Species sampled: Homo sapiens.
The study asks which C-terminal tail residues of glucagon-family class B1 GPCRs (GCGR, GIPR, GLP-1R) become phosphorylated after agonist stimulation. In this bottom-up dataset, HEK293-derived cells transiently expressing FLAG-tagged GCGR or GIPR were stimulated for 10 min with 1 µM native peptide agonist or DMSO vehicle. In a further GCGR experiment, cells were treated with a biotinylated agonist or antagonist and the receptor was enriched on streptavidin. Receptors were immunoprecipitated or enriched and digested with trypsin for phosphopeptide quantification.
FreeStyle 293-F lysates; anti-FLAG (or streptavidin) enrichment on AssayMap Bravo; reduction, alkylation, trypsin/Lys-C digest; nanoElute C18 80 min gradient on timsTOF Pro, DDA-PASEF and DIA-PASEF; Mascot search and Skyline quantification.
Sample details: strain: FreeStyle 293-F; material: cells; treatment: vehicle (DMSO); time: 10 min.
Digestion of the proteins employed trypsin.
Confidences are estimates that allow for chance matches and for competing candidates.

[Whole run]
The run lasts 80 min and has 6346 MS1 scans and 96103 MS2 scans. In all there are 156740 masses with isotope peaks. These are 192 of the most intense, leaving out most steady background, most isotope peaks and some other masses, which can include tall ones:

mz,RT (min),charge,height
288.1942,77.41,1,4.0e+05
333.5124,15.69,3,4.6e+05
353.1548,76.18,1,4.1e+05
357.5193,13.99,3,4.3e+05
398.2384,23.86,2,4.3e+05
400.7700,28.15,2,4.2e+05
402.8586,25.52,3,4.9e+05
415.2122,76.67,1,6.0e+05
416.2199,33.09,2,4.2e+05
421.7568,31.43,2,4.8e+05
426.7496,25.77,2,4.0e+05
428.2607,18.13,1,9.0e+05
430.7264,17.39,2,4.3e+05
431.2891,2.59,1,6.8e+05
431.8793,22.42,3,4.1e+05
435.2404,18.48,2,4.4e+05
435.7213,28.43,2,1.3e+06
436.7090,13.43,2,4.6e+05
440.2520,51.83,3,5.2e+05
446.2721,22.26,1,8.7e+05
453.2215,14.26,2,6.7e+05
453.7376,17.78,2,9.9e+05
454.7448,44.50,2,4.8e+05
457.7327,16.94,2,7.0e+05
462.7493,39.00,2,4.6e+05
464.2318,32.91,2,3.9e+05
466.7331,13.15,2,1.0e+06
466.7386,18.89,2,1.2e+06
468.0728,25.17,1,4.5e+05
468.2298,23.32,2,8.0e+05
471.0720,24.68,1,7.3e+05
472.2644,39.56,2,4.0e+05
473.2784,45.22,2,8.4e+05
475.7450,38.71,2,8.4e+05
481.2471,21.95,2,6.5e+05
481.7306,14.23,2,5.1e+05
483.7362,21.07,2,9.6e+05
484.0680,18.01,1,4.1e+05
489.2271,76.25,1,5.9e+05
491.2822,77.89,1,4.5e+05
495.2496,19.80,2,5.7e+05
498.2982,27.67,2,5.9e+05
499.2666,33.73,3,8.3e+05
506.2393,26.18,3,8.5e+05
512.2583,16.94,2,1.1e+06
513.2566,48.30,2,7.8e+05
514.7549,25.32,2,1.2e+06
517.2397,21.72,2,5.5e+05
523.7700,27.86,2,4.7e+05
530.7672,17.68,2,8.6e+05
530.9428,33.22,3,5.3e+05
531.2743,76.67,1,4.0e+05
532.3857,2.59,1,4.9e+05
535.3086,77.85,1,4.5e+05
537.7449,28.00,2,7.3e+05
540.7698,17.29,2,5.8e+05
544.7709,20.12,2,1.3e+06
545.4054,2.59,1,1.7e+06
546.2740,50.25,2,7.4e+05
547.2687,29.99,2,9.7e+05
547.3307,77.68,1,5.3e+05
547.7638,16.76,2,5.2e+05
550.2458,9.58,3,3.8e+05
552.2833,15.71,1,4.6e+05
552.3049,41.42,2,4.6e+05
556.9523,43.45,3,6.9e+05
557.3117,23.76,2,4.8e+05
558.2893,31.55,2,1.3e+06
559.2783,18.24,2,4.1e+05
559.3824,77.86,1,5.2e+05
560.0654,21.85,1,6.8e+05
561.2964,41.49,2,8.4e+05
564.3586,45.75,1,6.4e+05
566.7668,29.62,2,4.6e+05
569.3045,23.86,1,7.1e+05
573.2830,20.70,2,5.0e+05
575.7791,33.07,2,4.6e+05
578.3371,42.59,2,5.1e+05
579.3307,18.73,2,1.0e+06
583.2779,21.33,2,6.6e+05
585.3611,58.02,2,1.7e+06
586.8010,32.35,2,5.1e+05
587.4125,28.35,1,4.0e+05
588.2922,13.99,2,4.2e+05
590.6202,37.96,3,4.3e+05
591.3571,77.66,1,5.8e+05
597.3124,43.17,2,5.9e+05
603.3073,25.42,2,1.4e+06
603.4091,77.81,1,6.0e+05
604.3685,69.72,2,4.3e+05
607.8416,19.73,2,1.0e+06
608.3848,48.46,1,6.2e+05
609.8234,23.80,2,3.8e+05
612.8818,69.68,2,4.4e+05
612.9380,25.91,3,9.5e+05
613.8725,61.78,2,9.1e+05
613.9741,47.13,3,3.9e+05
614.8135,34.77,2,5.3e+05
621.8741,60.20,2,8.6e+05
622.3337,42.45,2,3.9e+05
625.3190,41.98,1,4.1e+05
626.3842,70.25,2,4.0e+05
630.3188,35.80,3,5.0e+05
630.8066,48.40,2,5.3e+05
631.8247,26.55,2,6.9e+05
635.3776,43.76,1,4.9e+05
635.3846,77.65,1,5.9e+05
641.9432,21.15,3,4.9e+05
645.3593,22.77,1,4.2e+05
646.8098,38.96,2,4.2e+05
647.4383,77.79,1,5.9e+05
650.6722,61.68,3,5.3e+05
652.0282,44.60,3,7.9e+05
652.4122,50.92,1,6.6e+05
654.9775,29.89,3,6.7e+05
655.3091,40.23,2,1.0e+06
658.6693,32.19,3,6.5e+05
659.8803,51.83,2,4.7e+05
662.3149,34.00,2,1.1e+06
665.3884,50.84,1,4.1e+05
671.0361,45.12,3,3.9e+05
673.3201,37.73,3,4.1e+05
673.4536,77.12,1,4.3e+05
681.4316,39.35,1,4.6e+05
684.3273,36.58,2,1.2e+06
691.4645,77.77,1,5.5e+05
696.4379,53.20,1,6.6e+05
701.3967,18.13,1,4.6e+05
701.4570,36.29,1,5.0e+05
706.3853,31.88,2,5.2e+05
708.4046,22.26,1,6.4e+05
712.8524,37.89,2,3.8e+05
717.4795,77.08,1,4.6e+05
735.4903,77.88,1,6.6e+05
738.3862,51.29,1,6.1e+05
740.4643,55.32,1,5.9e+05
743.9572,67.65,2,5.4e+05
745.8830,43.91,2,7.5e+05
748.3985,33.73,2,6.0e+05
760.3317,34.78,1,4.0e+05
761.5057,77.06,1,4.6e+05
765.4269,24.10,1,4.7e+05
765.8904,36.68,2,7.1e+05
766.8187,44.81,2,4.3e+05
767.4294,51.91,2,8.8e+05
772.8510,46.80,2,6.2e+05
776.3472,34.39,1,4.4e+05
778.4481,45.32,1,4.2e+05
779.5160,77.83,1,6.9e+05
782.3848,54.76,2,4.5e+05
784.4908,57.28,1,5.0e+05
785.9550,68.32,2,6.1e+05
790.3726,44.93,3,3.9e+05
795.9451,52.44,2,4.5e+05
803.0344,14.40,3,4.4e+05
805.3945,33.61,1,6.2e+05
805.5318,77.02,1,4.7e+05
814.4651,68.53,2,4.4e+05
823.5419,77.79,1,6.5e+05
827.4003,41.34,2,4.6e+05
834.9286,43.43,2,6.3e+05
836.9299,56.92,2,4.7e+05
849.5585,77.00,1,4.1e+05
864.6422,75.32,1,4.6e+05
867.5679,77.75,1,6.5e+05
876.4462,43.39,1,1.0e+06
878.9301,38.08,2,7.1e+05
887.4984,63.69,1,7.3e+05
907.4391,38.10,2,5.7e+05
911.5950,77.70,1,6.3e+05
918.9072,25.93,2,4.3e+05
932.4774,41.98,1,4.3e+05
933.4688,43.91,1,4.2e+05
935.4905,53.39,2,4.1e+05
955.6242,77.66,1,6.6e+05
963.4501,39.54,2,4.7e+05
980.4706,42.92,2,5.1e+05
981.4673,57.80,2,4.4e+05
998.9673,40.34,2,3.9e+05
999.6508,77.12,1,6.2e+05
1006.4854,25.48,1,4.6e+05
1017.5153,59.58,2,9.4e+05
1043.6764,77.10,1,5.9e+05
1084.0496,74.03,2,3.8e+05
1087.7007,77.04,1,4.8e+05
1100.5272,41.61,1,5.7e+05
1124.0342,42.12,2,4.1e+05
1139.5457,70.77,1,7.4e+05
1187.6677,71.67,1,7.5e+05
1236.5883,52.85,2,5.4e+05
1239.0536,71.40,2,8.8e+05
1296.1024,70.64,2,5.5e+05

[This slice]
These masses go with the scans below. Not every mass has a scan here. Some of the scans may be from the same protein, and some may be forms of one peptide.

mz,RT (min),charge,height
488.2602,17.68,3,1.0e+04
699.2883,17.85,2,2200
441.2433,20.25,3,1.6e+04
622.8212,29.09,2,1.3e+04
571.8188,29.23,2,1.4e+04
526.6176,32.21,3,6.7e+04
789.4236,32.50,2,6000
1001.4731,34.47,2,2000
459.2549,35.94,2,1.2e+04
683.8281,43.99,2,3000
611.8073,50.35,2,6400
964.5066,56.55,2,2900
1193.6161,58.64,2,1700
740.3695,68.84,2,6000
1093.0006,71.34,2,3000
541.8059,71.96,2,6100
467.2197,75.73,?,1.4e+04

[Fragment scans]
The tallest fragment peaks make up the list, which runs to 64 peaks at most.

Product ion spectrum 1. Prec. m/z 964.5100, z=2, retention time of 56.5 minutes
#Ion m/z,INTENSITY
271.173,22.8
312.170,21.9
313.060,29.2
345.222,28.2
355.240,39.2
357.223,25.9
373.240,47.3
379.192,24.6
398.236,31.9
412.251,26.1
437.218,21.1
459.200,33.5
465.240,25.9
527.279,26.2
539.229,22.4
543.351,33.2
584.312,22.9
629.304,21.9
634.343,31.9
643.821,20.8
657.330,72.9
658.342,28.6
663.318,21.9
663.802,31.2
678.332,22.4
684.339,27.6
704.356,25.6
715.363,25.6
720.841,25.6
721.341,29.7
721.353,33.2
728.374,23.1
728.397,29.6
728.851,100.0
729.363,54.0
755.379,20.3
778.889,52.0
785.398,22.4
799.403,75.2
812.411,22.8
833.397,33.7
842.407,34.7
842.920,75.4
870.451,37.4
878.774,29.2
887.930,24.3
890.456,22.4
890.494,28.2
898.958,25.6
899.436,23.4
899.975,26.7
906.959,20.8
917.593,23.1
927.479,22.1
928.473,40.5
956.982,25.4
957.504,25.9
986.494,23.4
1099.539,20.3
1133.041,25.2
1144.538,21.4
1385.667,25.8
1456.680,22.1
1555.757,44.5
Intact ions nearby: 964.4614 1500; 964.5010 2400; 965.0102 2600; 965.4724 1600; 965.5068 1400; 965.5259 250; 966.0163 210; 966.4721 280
Suggested sequence: TALHYAAAQGC(+57.02)LQAVQIL
Estimated probability: 0.99
Close rivals: n/a
Protein: Ankycorbin (RAI14, Q9P0K7)
Peak annotations: 728.851 (b14^2) | 799.403 (b8) | 657.330 (b6) | 373.240 (y3) | 1555.757 (b15) | 842.407 (b16^2) | 833.397 (b16-H2O^2) | 459.200 (QGC(+57.02)L internal) | 543.351 (y5) | 684.339 (b13-H2O^2) | 412.251 (LQAV internal) | 1385.667 (b13) | 898.958 (b17^2) | 728.374 (b7) | 890.456 (b17-NH3^2) | 927.479 (b9) | 1456.680 (b14) | 629.304 (b12^2) | 1144.538 (b11)

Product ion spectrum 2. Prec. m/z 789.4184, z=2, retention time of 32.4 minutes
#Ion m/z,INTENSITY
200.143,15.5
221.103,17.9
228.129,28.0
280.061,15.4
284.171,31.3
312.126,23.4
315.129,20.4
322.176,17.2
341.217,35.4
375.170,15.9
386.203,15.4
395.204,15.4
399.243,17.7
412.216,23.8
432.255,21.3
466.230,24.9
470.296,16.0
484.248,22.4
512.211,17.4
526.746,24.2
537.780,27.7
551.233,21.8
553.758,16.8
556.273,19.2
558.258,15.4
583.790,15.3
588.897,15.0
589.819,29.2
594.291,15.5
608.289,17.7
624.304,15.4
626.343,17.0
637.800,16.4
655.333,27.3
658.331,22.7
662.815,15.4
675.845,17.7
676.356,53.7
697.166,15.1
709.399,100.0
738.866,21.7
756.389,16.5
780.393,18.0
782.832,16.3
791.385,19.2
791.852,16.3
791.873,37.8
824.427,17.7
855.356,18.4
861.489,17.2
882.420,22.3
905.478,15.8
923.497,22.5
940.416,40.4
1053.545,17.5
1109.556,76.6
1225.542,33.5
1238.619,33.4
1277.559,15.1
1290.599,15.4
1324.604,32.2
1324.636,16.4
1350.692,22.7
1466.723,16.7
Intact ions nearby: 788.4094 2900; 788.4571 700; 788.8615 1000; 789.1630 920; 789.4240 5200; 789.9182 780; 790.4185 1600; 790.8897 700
Suggested sequence: NIIQGEVDPTQVHK
Estimated probability: 0.99
Close rivals: n/a
Protein: Tubulin gamma-1 chain (TUBG1, P23258) (or a close relative)
Peak annotations: 709.399 (y6) | 1109.556 (y10) | 341.217 (b3) | 284.171 (y2) | 655.333 (b6) | 1350.692 (y12) | 923.497 (y8) | 315.129 (QGE internal) | 675.845 (y12^2) | 824.427 (y7) | 905.478 (y8-H2O) | 200.143 (a2)

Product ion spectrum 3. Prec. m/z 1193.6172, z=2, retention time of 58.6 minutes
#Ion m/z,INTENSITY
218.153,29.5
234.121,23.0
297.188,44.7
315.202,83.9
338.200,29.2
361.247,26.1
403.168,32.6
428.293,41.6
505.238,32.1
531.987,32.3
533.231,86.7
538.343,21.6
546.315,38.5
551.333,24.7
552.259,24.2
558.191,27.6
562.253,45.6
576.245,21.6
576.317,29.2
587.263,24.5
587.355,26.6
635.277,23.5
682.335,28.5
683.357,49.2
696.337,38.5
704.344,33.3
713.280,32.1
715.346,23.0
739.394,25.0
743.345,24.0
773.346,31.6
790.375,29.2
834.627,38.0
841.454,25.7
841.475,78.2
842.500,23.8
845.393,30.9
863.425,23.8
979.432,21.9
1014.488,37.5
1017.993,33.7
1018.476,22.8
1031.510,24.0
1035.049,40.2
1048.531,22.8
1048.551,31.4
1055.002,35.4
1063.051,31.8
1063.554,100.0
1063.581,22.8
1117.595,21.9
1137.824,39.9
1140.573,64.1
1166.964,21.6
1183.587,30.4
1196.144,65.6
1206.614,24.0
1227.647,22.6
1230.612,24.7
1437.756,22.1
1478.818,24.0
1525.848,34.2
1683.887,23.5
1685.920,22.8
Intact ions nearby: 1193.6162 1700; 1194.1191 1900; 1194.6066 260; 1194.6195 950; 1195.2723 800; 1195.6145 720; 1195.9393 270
Suggested sequence: NFGDVGLSAGLQASDLPASASLPAK
Estimated probability: 0.99
Close rivals: n/a
Protein: Amino acid transporter heavy chain SLC3A2 (SLC3A2, P08195)
Peak annotations: 533.231 (b5) | 315.202 (y3) | 841.475 (y9) | 428.293 (y4) | 1014.488 (b11-NH3) | 1525.848 (y16) | 505.238 (a5) | 1063.051 (y23^2) | 773.346 (b8-NH3) | 218.153 (y2) | 790.375 (b8) | 1230.612 (b13) | 1031.510 (b11) | 1683.887 (y18) | 234.121 (a2) | 1227.647 (y13)

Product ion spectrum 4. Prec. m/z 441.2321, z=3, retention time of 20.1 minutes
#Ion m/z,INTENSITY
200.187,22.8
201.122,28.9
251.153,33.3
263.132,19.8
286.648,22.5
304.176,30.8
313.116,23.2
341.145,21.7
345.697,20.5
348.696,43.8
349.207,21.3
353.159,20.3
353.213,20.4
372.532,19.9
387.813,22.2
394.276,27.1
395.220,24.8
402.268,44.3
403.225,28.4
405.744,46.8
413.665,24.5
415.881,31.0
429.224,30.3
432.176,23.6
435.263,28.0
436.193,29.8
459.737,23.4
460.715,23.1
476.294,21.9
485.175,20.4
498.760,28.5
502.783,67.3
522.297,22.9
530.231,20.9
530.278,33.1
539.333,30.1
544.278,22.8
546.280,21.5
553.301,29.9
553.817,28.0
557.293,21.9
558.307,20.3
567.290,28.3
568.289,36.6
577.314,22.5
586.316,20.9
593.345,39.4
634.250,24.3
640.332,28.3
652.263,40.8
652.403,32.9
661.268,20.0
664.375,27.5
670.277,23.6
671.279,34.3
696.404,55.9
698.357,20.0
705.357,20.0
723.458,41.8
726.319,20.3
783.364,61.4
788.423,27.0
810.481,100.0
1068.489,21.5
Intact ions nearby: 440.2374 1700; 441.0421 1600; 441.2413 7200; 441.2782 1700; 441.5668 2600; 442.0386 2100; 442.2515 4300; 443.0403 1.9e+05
Suggested sequence: DTTGHSALHLAAK
Estimated probability: 0.99
Close rivals: n/a
Protein: Ankycorbin (RAI14, Q9P0K7)
Peak annotations: 810.481 (y8) | 502.783 (y10^2) | 783.364 (b8) | 405.744 (y8^2) | 402.268 (y4) | 723.458 (y7) | 652.263 (b7-H2O) | 652.403 (y6) | 539.333 (y5) | 553.301 (y11^2) | 201.122 (y2-NH3) | 670.277 (b7) | 460.715 (b9^2) | 522.297 (y5-NH3)

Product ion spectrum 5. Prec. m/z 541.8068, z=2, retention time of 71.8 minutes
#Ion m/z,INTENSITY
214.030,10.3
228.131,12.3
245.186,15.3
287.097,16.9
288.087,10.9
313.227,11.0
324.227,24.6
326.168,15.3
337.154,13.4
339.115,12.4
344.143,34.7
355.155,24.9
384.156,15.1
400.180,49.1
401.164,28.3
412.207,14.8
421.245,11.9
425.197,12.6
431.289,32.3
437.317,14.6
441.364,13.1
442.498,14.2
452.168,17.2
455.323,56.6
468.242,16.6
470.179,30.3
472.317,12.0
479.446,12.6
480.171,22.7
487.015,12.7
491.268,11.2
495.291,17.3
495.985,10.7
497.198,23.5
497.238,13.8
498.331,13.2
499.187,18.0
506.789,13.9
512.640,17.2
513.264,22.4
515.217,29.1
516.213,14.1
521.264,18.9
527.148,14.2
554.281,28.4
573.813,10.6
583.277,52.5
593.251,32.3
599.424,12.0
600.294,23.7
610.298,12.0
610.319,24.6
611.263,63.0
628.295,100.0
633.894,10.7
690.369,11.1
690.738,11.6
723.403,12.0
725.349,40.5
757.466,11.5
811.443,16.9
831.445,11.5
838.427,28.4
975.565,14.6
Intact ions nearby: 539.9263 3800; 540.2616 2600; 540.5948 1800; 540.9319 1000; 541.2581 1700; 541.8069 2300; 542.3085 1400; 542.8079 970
Suggested sequence: DLDGNIPLLL
Estimated probability: 0.98
Close rivals: n/a
Protein: Ankycorbin (RAI14, Q9P0K7)
Peak annotations: 628.295 (b6) | 611.263 (b6-NH3) | 455.323 (y4) | 400.180 (LDGN internal) | 725.349 (b7) | 344.143 (b3) | 515.217 (b5) | 838.427 (b8) | 401.164 (b4) | 324.227 (IPL internal) | 497.198 (b5-H2O) | 287.097 (DGN internal) | 245.186 (y2)

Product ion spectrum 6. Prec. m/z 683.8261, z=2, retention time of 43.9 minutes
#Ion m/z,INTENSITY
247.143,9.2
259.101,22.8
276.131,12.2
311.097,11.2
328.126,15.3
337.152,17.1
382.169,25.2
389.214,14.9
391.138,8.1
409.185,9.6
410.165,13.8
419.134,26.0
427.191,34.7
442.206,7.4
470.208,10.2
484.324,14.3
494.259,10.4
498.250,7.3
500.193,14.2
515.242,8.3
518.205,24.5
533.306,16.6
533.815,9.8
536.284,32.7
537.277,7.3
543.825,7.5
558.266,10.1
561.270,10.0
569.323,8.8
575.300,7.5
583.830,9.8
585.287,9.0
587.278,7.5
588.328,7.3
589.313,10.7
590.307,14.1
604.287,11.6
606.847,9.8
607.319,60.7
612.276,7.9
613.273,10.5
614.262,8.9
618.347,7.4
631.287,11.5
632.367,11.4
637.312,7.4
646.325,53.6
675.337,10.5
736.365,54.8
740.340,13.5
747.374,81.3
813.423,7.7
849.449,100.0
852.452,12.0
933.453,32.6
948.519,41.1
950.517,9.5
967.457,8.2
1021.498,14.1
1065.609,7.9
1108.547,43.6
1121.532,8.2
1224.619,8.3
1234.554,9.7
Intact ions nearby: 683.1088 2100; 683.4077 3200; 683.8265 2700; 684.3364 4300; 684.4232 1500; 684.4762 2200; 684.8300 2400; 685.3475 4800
Suggested sequence: (+57.02)-SNC(+57.02)VLEAFGNAK
Estimated probability: 0.25
Close rivals: n/a
Protein: Unconventional myosin-Id (MYO1D, O94832), if the peptide is right
Peak annotations: 849.449 (y8) | 607.319 (y6) | 736.365 (y7) | 1108.547 (y10) | 948.519 (y9) | 536.284 (y5) | 419.134 (b3) | 518.205 (b4) | 259.101 (b2) | 389.214 (y4) | 500.193 (b4-H2O) | 631.287 (b5) | 613.273 (b5-H2O) | 614.262 (b5-NH3) | 391.138 (a3)

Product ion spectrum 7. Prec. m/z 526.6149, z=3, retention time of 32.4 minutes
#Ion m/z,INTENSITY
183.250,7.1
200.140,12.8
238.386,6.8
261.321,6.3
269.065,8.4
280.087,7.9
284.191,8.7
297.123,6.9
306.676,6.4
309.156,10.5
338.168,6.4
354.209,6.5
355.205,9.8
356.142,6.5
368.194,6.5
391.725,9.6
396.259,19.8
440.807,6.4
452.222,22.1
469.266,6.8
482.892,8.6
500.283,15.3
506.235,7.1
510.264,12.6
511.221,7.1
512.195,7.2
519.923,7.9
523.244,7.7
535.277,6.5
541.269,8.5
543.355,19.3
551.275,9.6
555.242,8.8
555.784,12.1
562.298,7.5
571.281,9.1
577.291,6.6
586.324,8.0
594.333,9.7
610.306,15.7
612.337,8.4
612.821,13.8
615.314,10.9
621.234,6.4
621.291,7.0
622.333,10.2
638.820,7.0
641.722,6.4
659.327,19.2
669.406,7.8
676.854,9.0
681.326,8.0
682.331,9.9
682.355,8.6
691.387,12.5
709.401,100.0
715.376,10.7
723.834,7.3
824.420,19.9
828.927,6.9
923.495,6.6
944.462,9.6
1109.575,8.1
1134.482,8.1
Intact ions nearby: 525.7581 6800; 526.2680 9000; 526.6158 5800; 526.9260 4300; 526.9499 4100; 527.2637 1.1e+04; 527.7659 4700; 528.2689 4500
The same neutral mass as scan 2, in a different charge state and at about the same time. The peaks in common include scan 2's y6, y7, y8 and y10.
Suggested sequence: NIIQGEVDPTQVHK
Estimated probability: 0.85
Close rivals: n/a
Protein: Tubulin gamma-1 chain (TUBG1, P23258) (or a close relative)
Peak annotations: 709.401 (y6) | 824.420 (y7) | 610.306 (y11-H2O^2) | 200.140 (a2) | 691.387 (y6-H2O) | 355.205 (y6^2) | 594.333 (y5-H2O) | 612.337 (y5) | 1109.575 (y10) | 923.495 (y8) | 306.676 (y5^2)

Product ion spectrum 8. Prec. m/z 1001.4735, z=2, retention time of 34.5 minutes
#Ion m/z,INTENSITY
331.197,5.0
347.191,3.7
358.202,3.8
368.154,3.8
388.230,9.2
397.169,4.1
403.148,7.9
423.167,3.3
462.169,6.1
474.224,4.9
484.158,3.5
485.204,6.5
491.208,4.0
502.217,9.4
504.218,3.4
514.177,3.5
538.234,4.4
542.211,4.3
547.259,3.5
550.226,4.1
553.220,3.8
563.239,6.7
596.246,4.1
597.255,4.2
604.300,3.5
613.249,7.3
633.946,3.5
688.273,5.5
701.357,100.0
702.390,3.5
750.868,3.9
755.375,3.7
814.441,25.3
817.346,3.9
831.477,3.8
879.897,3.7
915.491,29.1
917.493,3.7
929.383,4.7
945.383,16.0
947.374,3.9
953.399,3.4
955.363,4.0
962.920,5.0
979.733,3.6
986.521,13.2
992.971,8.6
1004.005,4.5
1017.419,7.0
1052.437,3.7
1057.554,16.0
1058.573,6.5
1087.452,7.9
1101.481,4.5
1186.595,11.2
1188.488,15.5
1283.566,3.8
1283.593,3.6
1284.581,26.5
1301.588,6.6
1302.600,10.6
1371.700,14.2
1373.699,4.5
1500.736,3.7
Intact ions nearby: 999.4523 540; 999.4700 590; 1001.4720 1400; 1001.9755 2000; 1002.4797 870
Suggested sequence: ASEDVEGQEAATLPSEGGVR
Estimated probability: 0.99
Close rivals: n/a
Protein: CD2 antigen cytoplasmic tail-binding protein 2 (CD2BP2, O95400)
Peak annotations: 701.357 (y7) | 915.491 (y9) | 1284.581 (b13-NH3) | 814.441 (y8) | 945.383 (b9) | 1057.554 (y11) | 1188.488 (b12) | 1371.700 (y14) | 986.521 (y10) | 1186.595 (y12) | 502.217 (b5) | 388.230 (y4) | 992.971 (precursor-NH3^2) | 1087.452 (b11) | 403.148 (b4) | 613.249 (b6-H2O) | 1301.588 (b13) | 688.273 (b7) | 750.868 (y15^2) | 1283.566 (b13-H2O) | 1500.736 (y15) | 604.300 (y6)

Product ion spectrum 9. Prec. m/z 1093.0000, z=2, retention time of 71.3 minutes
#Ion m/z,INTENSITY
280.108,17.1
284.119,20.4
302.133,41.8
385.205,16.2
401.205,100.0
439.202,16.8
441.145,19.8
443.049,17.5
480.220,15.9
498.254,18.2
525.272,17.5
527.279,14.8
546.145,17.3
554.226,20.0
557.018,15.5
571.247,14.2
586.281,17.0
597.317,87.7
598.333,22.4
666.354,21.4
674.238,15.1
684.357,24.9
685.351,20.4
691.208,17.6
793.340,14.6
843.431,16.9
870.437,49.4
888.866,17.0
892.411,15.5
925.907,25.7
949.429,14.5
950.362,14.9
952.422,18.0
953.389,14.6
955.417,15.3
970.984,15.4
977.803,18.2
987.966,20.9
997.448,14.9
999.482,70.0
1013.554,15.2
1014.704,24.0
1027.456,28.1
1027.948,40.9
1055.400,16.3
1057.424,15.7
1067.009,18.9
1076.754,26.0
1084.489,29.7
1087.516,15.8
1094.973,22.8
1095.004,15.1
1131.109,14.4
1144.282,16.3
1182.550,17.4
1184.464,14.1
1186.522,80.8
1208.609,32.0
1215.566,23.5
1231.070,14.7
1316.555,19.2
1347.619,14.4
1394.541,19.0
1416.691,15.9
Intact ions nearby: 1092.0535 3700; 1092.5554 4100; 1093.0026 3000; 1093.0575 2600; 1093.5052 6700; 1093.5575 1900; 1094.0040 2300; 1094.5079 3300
Suggested sequence: ATEVPVSWESFNNGDC(+57.02)FIL
Estimated probability: 0.99
Close rivals: n/a
Protein: Gelsolin (GSN, P06396)
Peak annotations: 401.205 (b4) | 597.317 (b6) | 1186.522 (y10) | 999.482 (b9) | 870.437 (b8) | 302.133 (b3) | 1084.489 (precursor-NH3^2) | 684.357 (b7) | 1215.566 (b11-H2O) | 666.354 (b7-H2O) | 284.119 (b3-H2O) | 498.254 (b5) | 952.422 (y8) | 1347.619 (b12)

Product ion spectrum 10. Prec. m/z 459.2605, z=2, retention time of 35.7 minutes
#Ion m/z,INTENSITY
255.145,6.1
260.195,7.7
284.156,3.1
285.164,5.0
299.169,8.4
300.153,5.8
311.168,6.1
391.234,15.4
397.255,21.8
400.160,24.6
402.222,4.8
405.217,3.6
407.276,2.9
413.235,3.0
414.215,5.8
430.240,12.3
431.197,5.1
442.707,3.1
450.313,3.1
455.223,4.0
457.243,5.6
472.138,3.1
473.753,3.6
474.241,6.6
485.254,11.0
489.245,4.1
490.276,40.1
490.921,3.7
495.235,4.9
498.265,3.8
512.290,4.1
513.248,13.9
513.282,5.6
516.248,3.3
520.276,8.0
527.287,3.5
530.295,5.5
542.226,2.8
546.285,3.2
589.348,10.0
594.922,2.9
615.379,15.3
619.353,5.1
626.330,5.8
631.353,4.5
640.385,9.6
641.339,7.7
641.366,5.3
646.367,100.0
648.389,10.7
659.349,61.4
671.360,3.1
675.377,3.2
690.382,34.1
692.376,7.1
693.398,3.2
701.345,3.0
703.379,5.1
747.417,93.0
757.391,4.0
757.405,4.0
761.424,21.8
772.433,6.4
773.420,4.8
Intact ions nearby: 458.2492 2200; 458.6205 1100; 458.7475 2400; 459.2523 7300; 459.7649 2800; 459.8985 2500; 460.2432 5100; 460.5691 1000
Suggested sequence: (+57.02)-VAAVEMLK
Estimated probability: 0.40
Close rivals: n/a
Protein: Unconventional myosin-Id (MYO1D, O94832), if the peptide is right
Peak annotations: 690.382 (y6) | 761.424 (y7) | 391.234 (y3) | 299.169 (b3) | 520.276 (y4) | 260.195 (y2) | 619.353 (y5) | 527.287 (b5)

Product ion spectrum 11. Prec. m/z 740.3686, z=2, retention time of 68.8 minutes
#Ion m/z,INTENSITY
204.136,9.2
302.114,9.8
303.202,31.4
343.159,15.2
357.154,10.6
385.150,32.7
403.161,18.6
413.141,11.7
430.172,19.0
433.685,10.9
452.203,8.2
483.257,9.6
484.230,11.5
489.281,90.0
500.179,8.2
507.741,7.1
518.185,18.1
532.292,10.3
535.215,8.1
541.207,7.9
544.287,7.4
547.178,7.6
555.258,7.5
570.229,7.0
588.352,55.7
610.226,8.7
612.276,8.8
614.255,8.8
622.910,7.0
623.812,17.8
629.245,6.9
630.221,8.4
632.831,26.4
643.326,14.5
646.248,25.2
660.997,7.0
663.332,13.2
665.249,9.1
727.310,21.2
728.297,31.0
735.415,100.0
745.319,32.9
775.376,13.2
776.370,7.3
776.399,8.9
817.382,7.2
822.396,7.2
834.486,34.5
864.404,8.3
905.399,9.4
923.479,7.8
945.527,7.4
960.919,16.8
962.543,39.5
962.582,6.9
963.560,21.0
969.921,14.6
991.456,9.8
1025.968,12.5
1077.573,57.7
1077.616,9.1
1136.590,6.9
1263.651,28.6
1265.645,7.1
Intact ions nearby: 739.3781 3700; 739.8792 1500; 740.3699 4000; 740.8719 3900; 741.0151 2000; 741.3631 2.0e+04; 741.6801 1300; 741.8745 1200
Suggested sequence: DTWDQVFVWVGK
Estimated probability: 0.99
Close rivals: n/a
Protein: Gelsolin (GSN, P06396)
Peak annotations: 735.415 (y6) | 489.281 (y4) | 1077.573 (y9) | 588.352 (y5) | 962.543 (y8) | 834.486 (y7) | 745.319 (b6) | 385.150 (b3-H2O) | 303.202 (y3) | 728.297 (b6-NH3) | 1263.651 (y10) | 646.248 (b5) | 727.310 (b6-H2O) | 430.172 (WDQ internal) | 403.161 (b3) | 518.185 (b4) | 623.812 (y10-NH3^2) | 343.159 (DQV internal) | 532.292 (VFVW internal) | 302.114 (WD internal) | 991.456 (b8) | 204.136 (y2) | 500.179 (b4-H2O) | 945.527 (y8-NH3)

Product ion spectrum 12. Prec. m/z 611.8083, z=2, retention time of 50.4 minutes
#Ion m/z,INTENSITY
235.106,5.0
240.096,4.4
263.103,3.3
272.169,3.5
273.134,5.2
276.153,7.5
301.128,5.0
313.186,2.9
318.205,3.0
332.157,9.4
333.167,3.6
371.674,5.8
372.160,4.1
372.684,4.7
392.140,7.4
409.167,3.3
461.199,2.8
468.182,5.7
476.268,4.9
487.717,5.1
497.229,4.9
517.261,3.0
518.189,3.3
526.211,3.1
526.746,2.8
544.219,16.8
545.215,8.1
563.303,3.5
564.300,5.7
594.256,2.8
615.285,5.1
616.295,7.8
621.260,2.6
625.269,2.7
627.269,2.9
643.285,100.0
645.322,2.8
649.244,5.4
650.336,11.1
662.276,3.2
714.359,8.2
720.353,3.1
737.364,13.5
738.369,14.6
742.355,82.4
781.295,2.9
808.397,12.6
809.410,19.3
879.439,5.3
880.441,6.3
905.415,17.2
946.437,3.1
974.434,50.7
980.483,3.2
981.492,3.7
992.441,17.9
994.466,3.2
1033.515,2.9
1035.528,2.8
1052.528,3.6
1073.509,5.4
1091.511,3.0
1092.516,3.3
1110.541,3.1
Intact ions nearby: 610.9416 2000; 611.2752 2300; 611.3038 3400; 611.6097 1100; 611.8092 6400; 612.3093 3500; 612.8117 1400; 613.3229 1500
Suggested sequence: HYAGDVVYSVI
Estimated probability: 0.99
Close rivals: n/a
Protein: Unconventional myosin-Id (MYO1D, O94832)
Peak annotations: 643.285 (b6) | 742.355 (b7) | 974.434 (b9-H2O) | 992.441 (b9) | 905.415 (b8) | 544.219 (b5) | 714.359 (a7) | 371.674 (b7^2) | 1073.509 (b10-H2O) | 273.134 (a2) | 615.285 (a6) | 487.717 (b9-H2O^2) | 235.106 (YA internal) | 301.128 (b2) | 372.160 (b3) | 1092.516 (b10 M+1) | 526.211 (b5-H2O) | 1091.511 (b10) | 318.205 (y3) | 625.269 (b6-H2O)

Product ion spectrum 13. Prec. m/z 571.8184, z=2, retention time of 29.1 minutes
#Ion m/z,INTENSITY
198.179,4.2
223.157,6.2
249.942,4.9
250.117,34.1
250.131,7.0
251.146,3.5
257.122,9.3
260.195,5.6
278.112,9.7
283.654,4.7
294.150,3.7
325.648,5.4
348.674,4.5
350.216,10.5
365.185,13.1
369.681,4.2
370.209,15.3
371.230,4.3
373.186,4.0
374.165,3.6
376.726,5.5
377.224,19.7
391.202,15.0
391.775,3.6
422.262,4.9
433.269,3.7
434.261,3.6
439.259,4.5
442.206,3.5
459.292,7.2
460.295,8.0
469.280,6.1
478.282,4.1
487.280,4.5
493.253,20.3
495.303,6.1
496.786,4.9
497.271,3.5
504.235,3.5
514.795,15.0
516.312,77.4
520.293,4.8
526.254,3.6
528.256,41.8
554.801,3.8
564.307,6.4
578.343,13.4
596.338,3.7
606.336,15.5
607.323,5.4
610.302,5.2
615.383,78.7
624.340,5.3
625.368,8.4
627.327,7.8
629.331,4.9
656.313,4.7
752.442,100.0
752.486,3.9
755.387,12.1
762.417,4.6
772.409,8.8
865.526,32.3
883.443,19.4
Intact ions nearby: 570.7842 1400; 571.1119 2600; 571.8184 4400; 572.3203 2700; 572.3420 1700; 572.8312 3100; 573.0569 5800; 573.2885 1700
Suggested sequence: NYIHVGAQLK
Estimated probability: 0.99
Close rivals: n/a
Protein: Unconventional myosin-Id (MYO1D, O94832)
Peak annotations: 752.442 (y7) | 615.383 (y6) | 516.312 (y5) | 528.256 (b4) | 250.117 (a2) | 865.526 (y8) | 883.443 (b8) | 370.209 (GAQL internal) | 391.202 (b3) | 514.795 (y9^2) | 755.387 (b7) | 278.112 (b2) | 627.327 (b5) | 459.292 (y4) | 260.195 (y2) | 376.726 (y7^2) | 610.302 (b5-NH3) | 371.230 (y3-NH3) | 369.681 (b7-NH3^2) | 373.186 (b3-H2O) | 433.269 (y8^2) | 374.165 (b3-NH3)

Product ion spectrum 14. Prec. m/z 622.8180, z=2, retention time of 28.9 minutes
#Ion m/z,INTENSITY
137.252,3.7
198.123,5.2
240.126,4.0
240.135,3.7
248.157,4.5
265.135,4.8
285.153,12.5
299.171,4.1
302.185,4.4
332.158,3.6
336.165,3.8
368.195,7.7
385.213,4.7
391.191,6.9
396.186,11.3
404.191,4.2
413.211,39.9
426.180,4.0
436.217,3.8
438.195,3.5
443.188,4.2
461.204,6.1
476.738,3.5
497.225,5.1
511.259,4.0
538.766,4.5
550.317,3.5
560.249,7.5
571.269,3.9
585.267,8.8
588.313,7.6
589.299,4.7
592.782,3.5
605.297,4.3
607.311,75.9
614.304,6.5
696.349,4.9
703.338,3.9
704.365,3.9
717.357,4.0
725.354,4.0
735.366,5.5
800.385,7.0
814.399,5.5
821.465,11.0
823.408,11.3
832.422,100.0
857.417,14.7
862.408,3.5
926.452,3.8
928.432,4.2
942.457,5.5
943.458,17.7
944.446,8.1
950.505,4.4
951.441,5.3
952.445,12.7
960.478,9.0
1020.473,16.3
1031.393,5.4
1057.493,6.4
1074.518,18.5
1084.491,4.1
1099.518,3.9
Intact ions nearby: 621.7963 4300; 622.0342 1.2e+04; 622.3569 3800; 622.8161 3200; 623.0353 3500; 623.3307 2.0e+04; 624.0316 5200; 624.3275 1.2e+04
Suggested sequence: (+57.02)-LNQPQPDFTK
Estimated probability: 0.85
Close rivals: n/a
Protein: Unconventional myosin-Id (MYO1D, O94832)
Peak annotations: 832.422 (y7) | 607.311 (y5) | 413.211 (b3) | 1074.518 (y9) | 943.458 (y8-NH3) | 285.153 (b2) | 396.186 (b3-NH3) | 960.478 (y8) | 585.267 (PQPDF internal) | 368.195 (y6^2) | 614.304 (precursor-NH3^2) | 1057.493 (y9-NH3) | 461.204 (PDFT internal) | 942.457 (y8-H2O) | 735.366 (b6) | 814.399 (y7-H2O) | 589.299 (y5-H2O) | 385.213 (a3) | 248.157 (y2) | 717.357 (b6-H2O) | 438.195 (PQPD internal)

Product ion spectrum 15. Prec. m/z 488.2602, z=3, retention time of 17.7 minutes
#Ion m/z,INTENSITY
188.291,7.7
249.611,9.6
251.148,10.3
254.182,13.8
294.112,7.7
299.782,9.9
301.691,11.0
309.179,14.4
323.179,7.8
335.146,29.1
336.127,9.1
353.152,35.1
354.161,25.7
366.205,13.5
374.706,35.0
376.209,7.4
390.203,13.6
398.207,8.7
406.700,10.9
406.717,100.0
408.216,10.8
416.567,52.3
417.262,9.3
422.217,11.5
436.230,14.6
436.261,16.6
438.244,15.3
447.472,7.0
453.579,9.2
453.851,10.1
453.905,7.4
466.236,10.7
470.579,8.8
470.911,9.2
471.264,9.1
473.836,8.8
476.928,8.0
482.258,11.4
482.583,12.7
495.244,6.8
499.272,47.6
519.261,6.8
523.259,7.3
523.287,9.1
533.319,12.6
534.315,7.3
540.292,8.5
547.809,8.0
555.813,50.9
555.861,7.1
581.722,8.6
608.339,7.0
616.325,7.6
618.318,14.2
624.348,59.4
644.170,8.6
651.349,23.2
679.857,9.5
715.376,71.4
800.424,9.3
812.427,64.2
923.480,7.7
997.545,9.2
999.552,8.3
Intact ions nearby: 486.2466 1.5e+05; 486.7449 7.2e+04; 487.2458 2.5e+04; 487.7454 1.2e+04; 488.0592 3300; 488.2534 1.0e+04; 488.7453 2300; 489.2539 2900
Suggested sequence: SQHLGKPPEVTNR
Estimated probability: 0.99
Close rivals: n/a
Protein: Coatomer subunit epsilon (COPE, O14579)
Peak annotations: 406.717 (y7^2) | 715.376 (y6) | 812.427 (y7) | 624.348 (y11^2) | 416.567 (y11^3) | 555.813 (y10^2) | 499.272 (y9^2) | 353.152 (b3) | 374.706 (b7^2) | 335.146 (b3-H2O) | 651.349 (b6) | 436.261 (HLGK internal) | 438.244 (a4) | 436.230 (QHLG internal) | 618.318 (y5) | 390.203 (y3) | 482.583 (precursor-NH3^3) | 482.258 (precursor-H2O^3) | 466.236 (b4) | 251.148 (HL internal) | 679.857 (y12-NH3^2) | 997.545 (y9) | 336.127 (b3-NH3) | 471.264 (y4-H2O) | 398.207 (y7-NH3^2) | 923.480 (y8-NH3) | 523.259 (b5)

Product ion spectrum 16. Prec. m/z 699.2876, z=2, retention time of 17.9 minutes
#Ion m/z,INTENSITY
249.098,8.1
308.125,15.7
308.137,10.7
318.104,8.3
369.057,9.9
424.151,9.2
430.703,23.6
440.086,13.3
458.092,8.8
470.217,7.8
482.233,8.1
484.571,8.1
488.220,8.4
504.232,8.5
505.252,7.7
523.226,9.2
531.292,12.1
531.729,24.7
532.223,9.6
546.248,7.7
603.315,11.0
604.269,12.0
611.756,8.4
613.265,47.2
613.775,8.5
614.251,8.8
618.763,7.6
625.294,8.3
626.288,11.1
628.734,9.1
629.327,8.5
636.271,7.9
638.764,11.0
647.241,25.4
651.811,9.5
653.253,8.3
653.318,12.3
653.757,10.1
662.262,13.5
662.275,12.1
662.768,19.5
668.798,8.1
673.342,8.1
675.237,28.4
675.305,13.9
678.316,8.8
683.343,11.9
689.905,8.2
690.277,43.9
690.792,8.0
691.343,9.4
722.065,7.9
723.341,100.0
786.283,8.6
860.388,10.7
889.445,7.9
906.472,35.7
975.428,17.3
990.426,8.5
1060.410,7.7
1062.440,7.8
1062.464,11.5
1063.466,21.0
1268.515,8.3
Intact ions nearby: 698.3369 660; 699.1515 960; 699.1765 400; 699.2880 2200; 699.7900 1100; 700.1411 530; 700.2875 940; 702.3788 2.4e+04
Suggested sequence: (+57.02)-DYSDHPSGGSYR
Estimated probability: 0.80
Close rivals: D(+57.02)YSDHPSGGSYR (0.10)
The fragments leave the site open.
Protein: RNA-binding motif protein, X chromosome (RBMX, P38159) (or a close relative)
Peak annotations (top candidate): 723.341 (y7) | 613.265 (y11^2) | 690.277 (precursor-H2O^2) | 675.237 (b5) | 647.241 (a5) | 531.729 (y10^2) | 430.703 (y8^2) | 975.428 (y9) | 308.125 (a2) | 604.269 (y11-H2O^2) | 1062.464 (y10) | 626.288 (y6) | 860.388 (y8) | 523.226 (y10-NH3^2) | 488.220 (y9^2) | 318.104 (b2-H2O) | 482.233 (y4) | 1060.410 (b10)

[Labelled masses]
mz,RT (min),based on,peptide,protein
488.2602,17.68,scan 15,SQHLGKPPEVTNR,COPE
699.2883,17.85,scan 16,(+57.02)-DYSDHPSGGSYR (site uncertain),RBMX (or a close relative)
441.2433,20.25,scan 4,DTTGHSALHLAAK,RAI14
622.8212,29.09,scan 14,(+57.02)-LNQPQPDFTK,MYO1D
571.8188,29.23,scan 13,NYIHVGAQLK,MYO1D
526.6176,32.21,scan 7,NIIQGEVDPTQVHK,TUBG1 (or a close relative)
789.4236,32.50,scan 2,NIIQGEVDPTQVHK,TUBG1 (or a close relative)
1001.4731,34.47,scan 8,ASEDVEGQEAATLPSEGGVR,CD2BP2
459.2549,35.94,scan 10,(+57.02)-VAAVEMLK (only a guess),"MYO1D, if the peptide is right"
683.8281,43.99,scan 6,(+57.02)-SNC(+57.02)VLEAFGNAK (only a guess),"MYO1D, if the peptide is right"
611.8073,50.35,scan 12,HYAGDVVYSVI,MYO1D
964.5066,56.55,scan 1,TALHYAAAQGC(+57.02)LQAVQIL,RAI14
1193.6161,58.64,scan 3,NFGDVGLSAGLQASDLPASASLPAK,SLC3A2
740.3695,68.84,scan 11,DTWDQVFVWVGK,GSN
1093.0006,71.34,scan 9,ATEVPVSWESFNNGDC(+57.02)FIL,GSN
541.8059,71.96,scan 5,DLDGNIPLLL,RAI14
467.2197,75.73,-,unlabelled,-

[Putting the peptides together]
- Scans 1, 4 and 5: 3 peptides of Ankycorbin (RAI14, Q9P0K7). These scans cover residues 83-95, 121-138 and 149-158 of its 980 residues.
- Scans 9 and 11: 2 peptides of Gelsolin (GSN, P06396). These scans cover residues 200-218 and 702-713 of its 782 residues.
- Scans 12, 13 and 14: 3 peptides of Unconventional myosin-Id (MYO1D, O94832). These scans cover residues 229-238, 507-517 and 985-994 of its 1006 residues. Scans 6 and 10 may belong here too.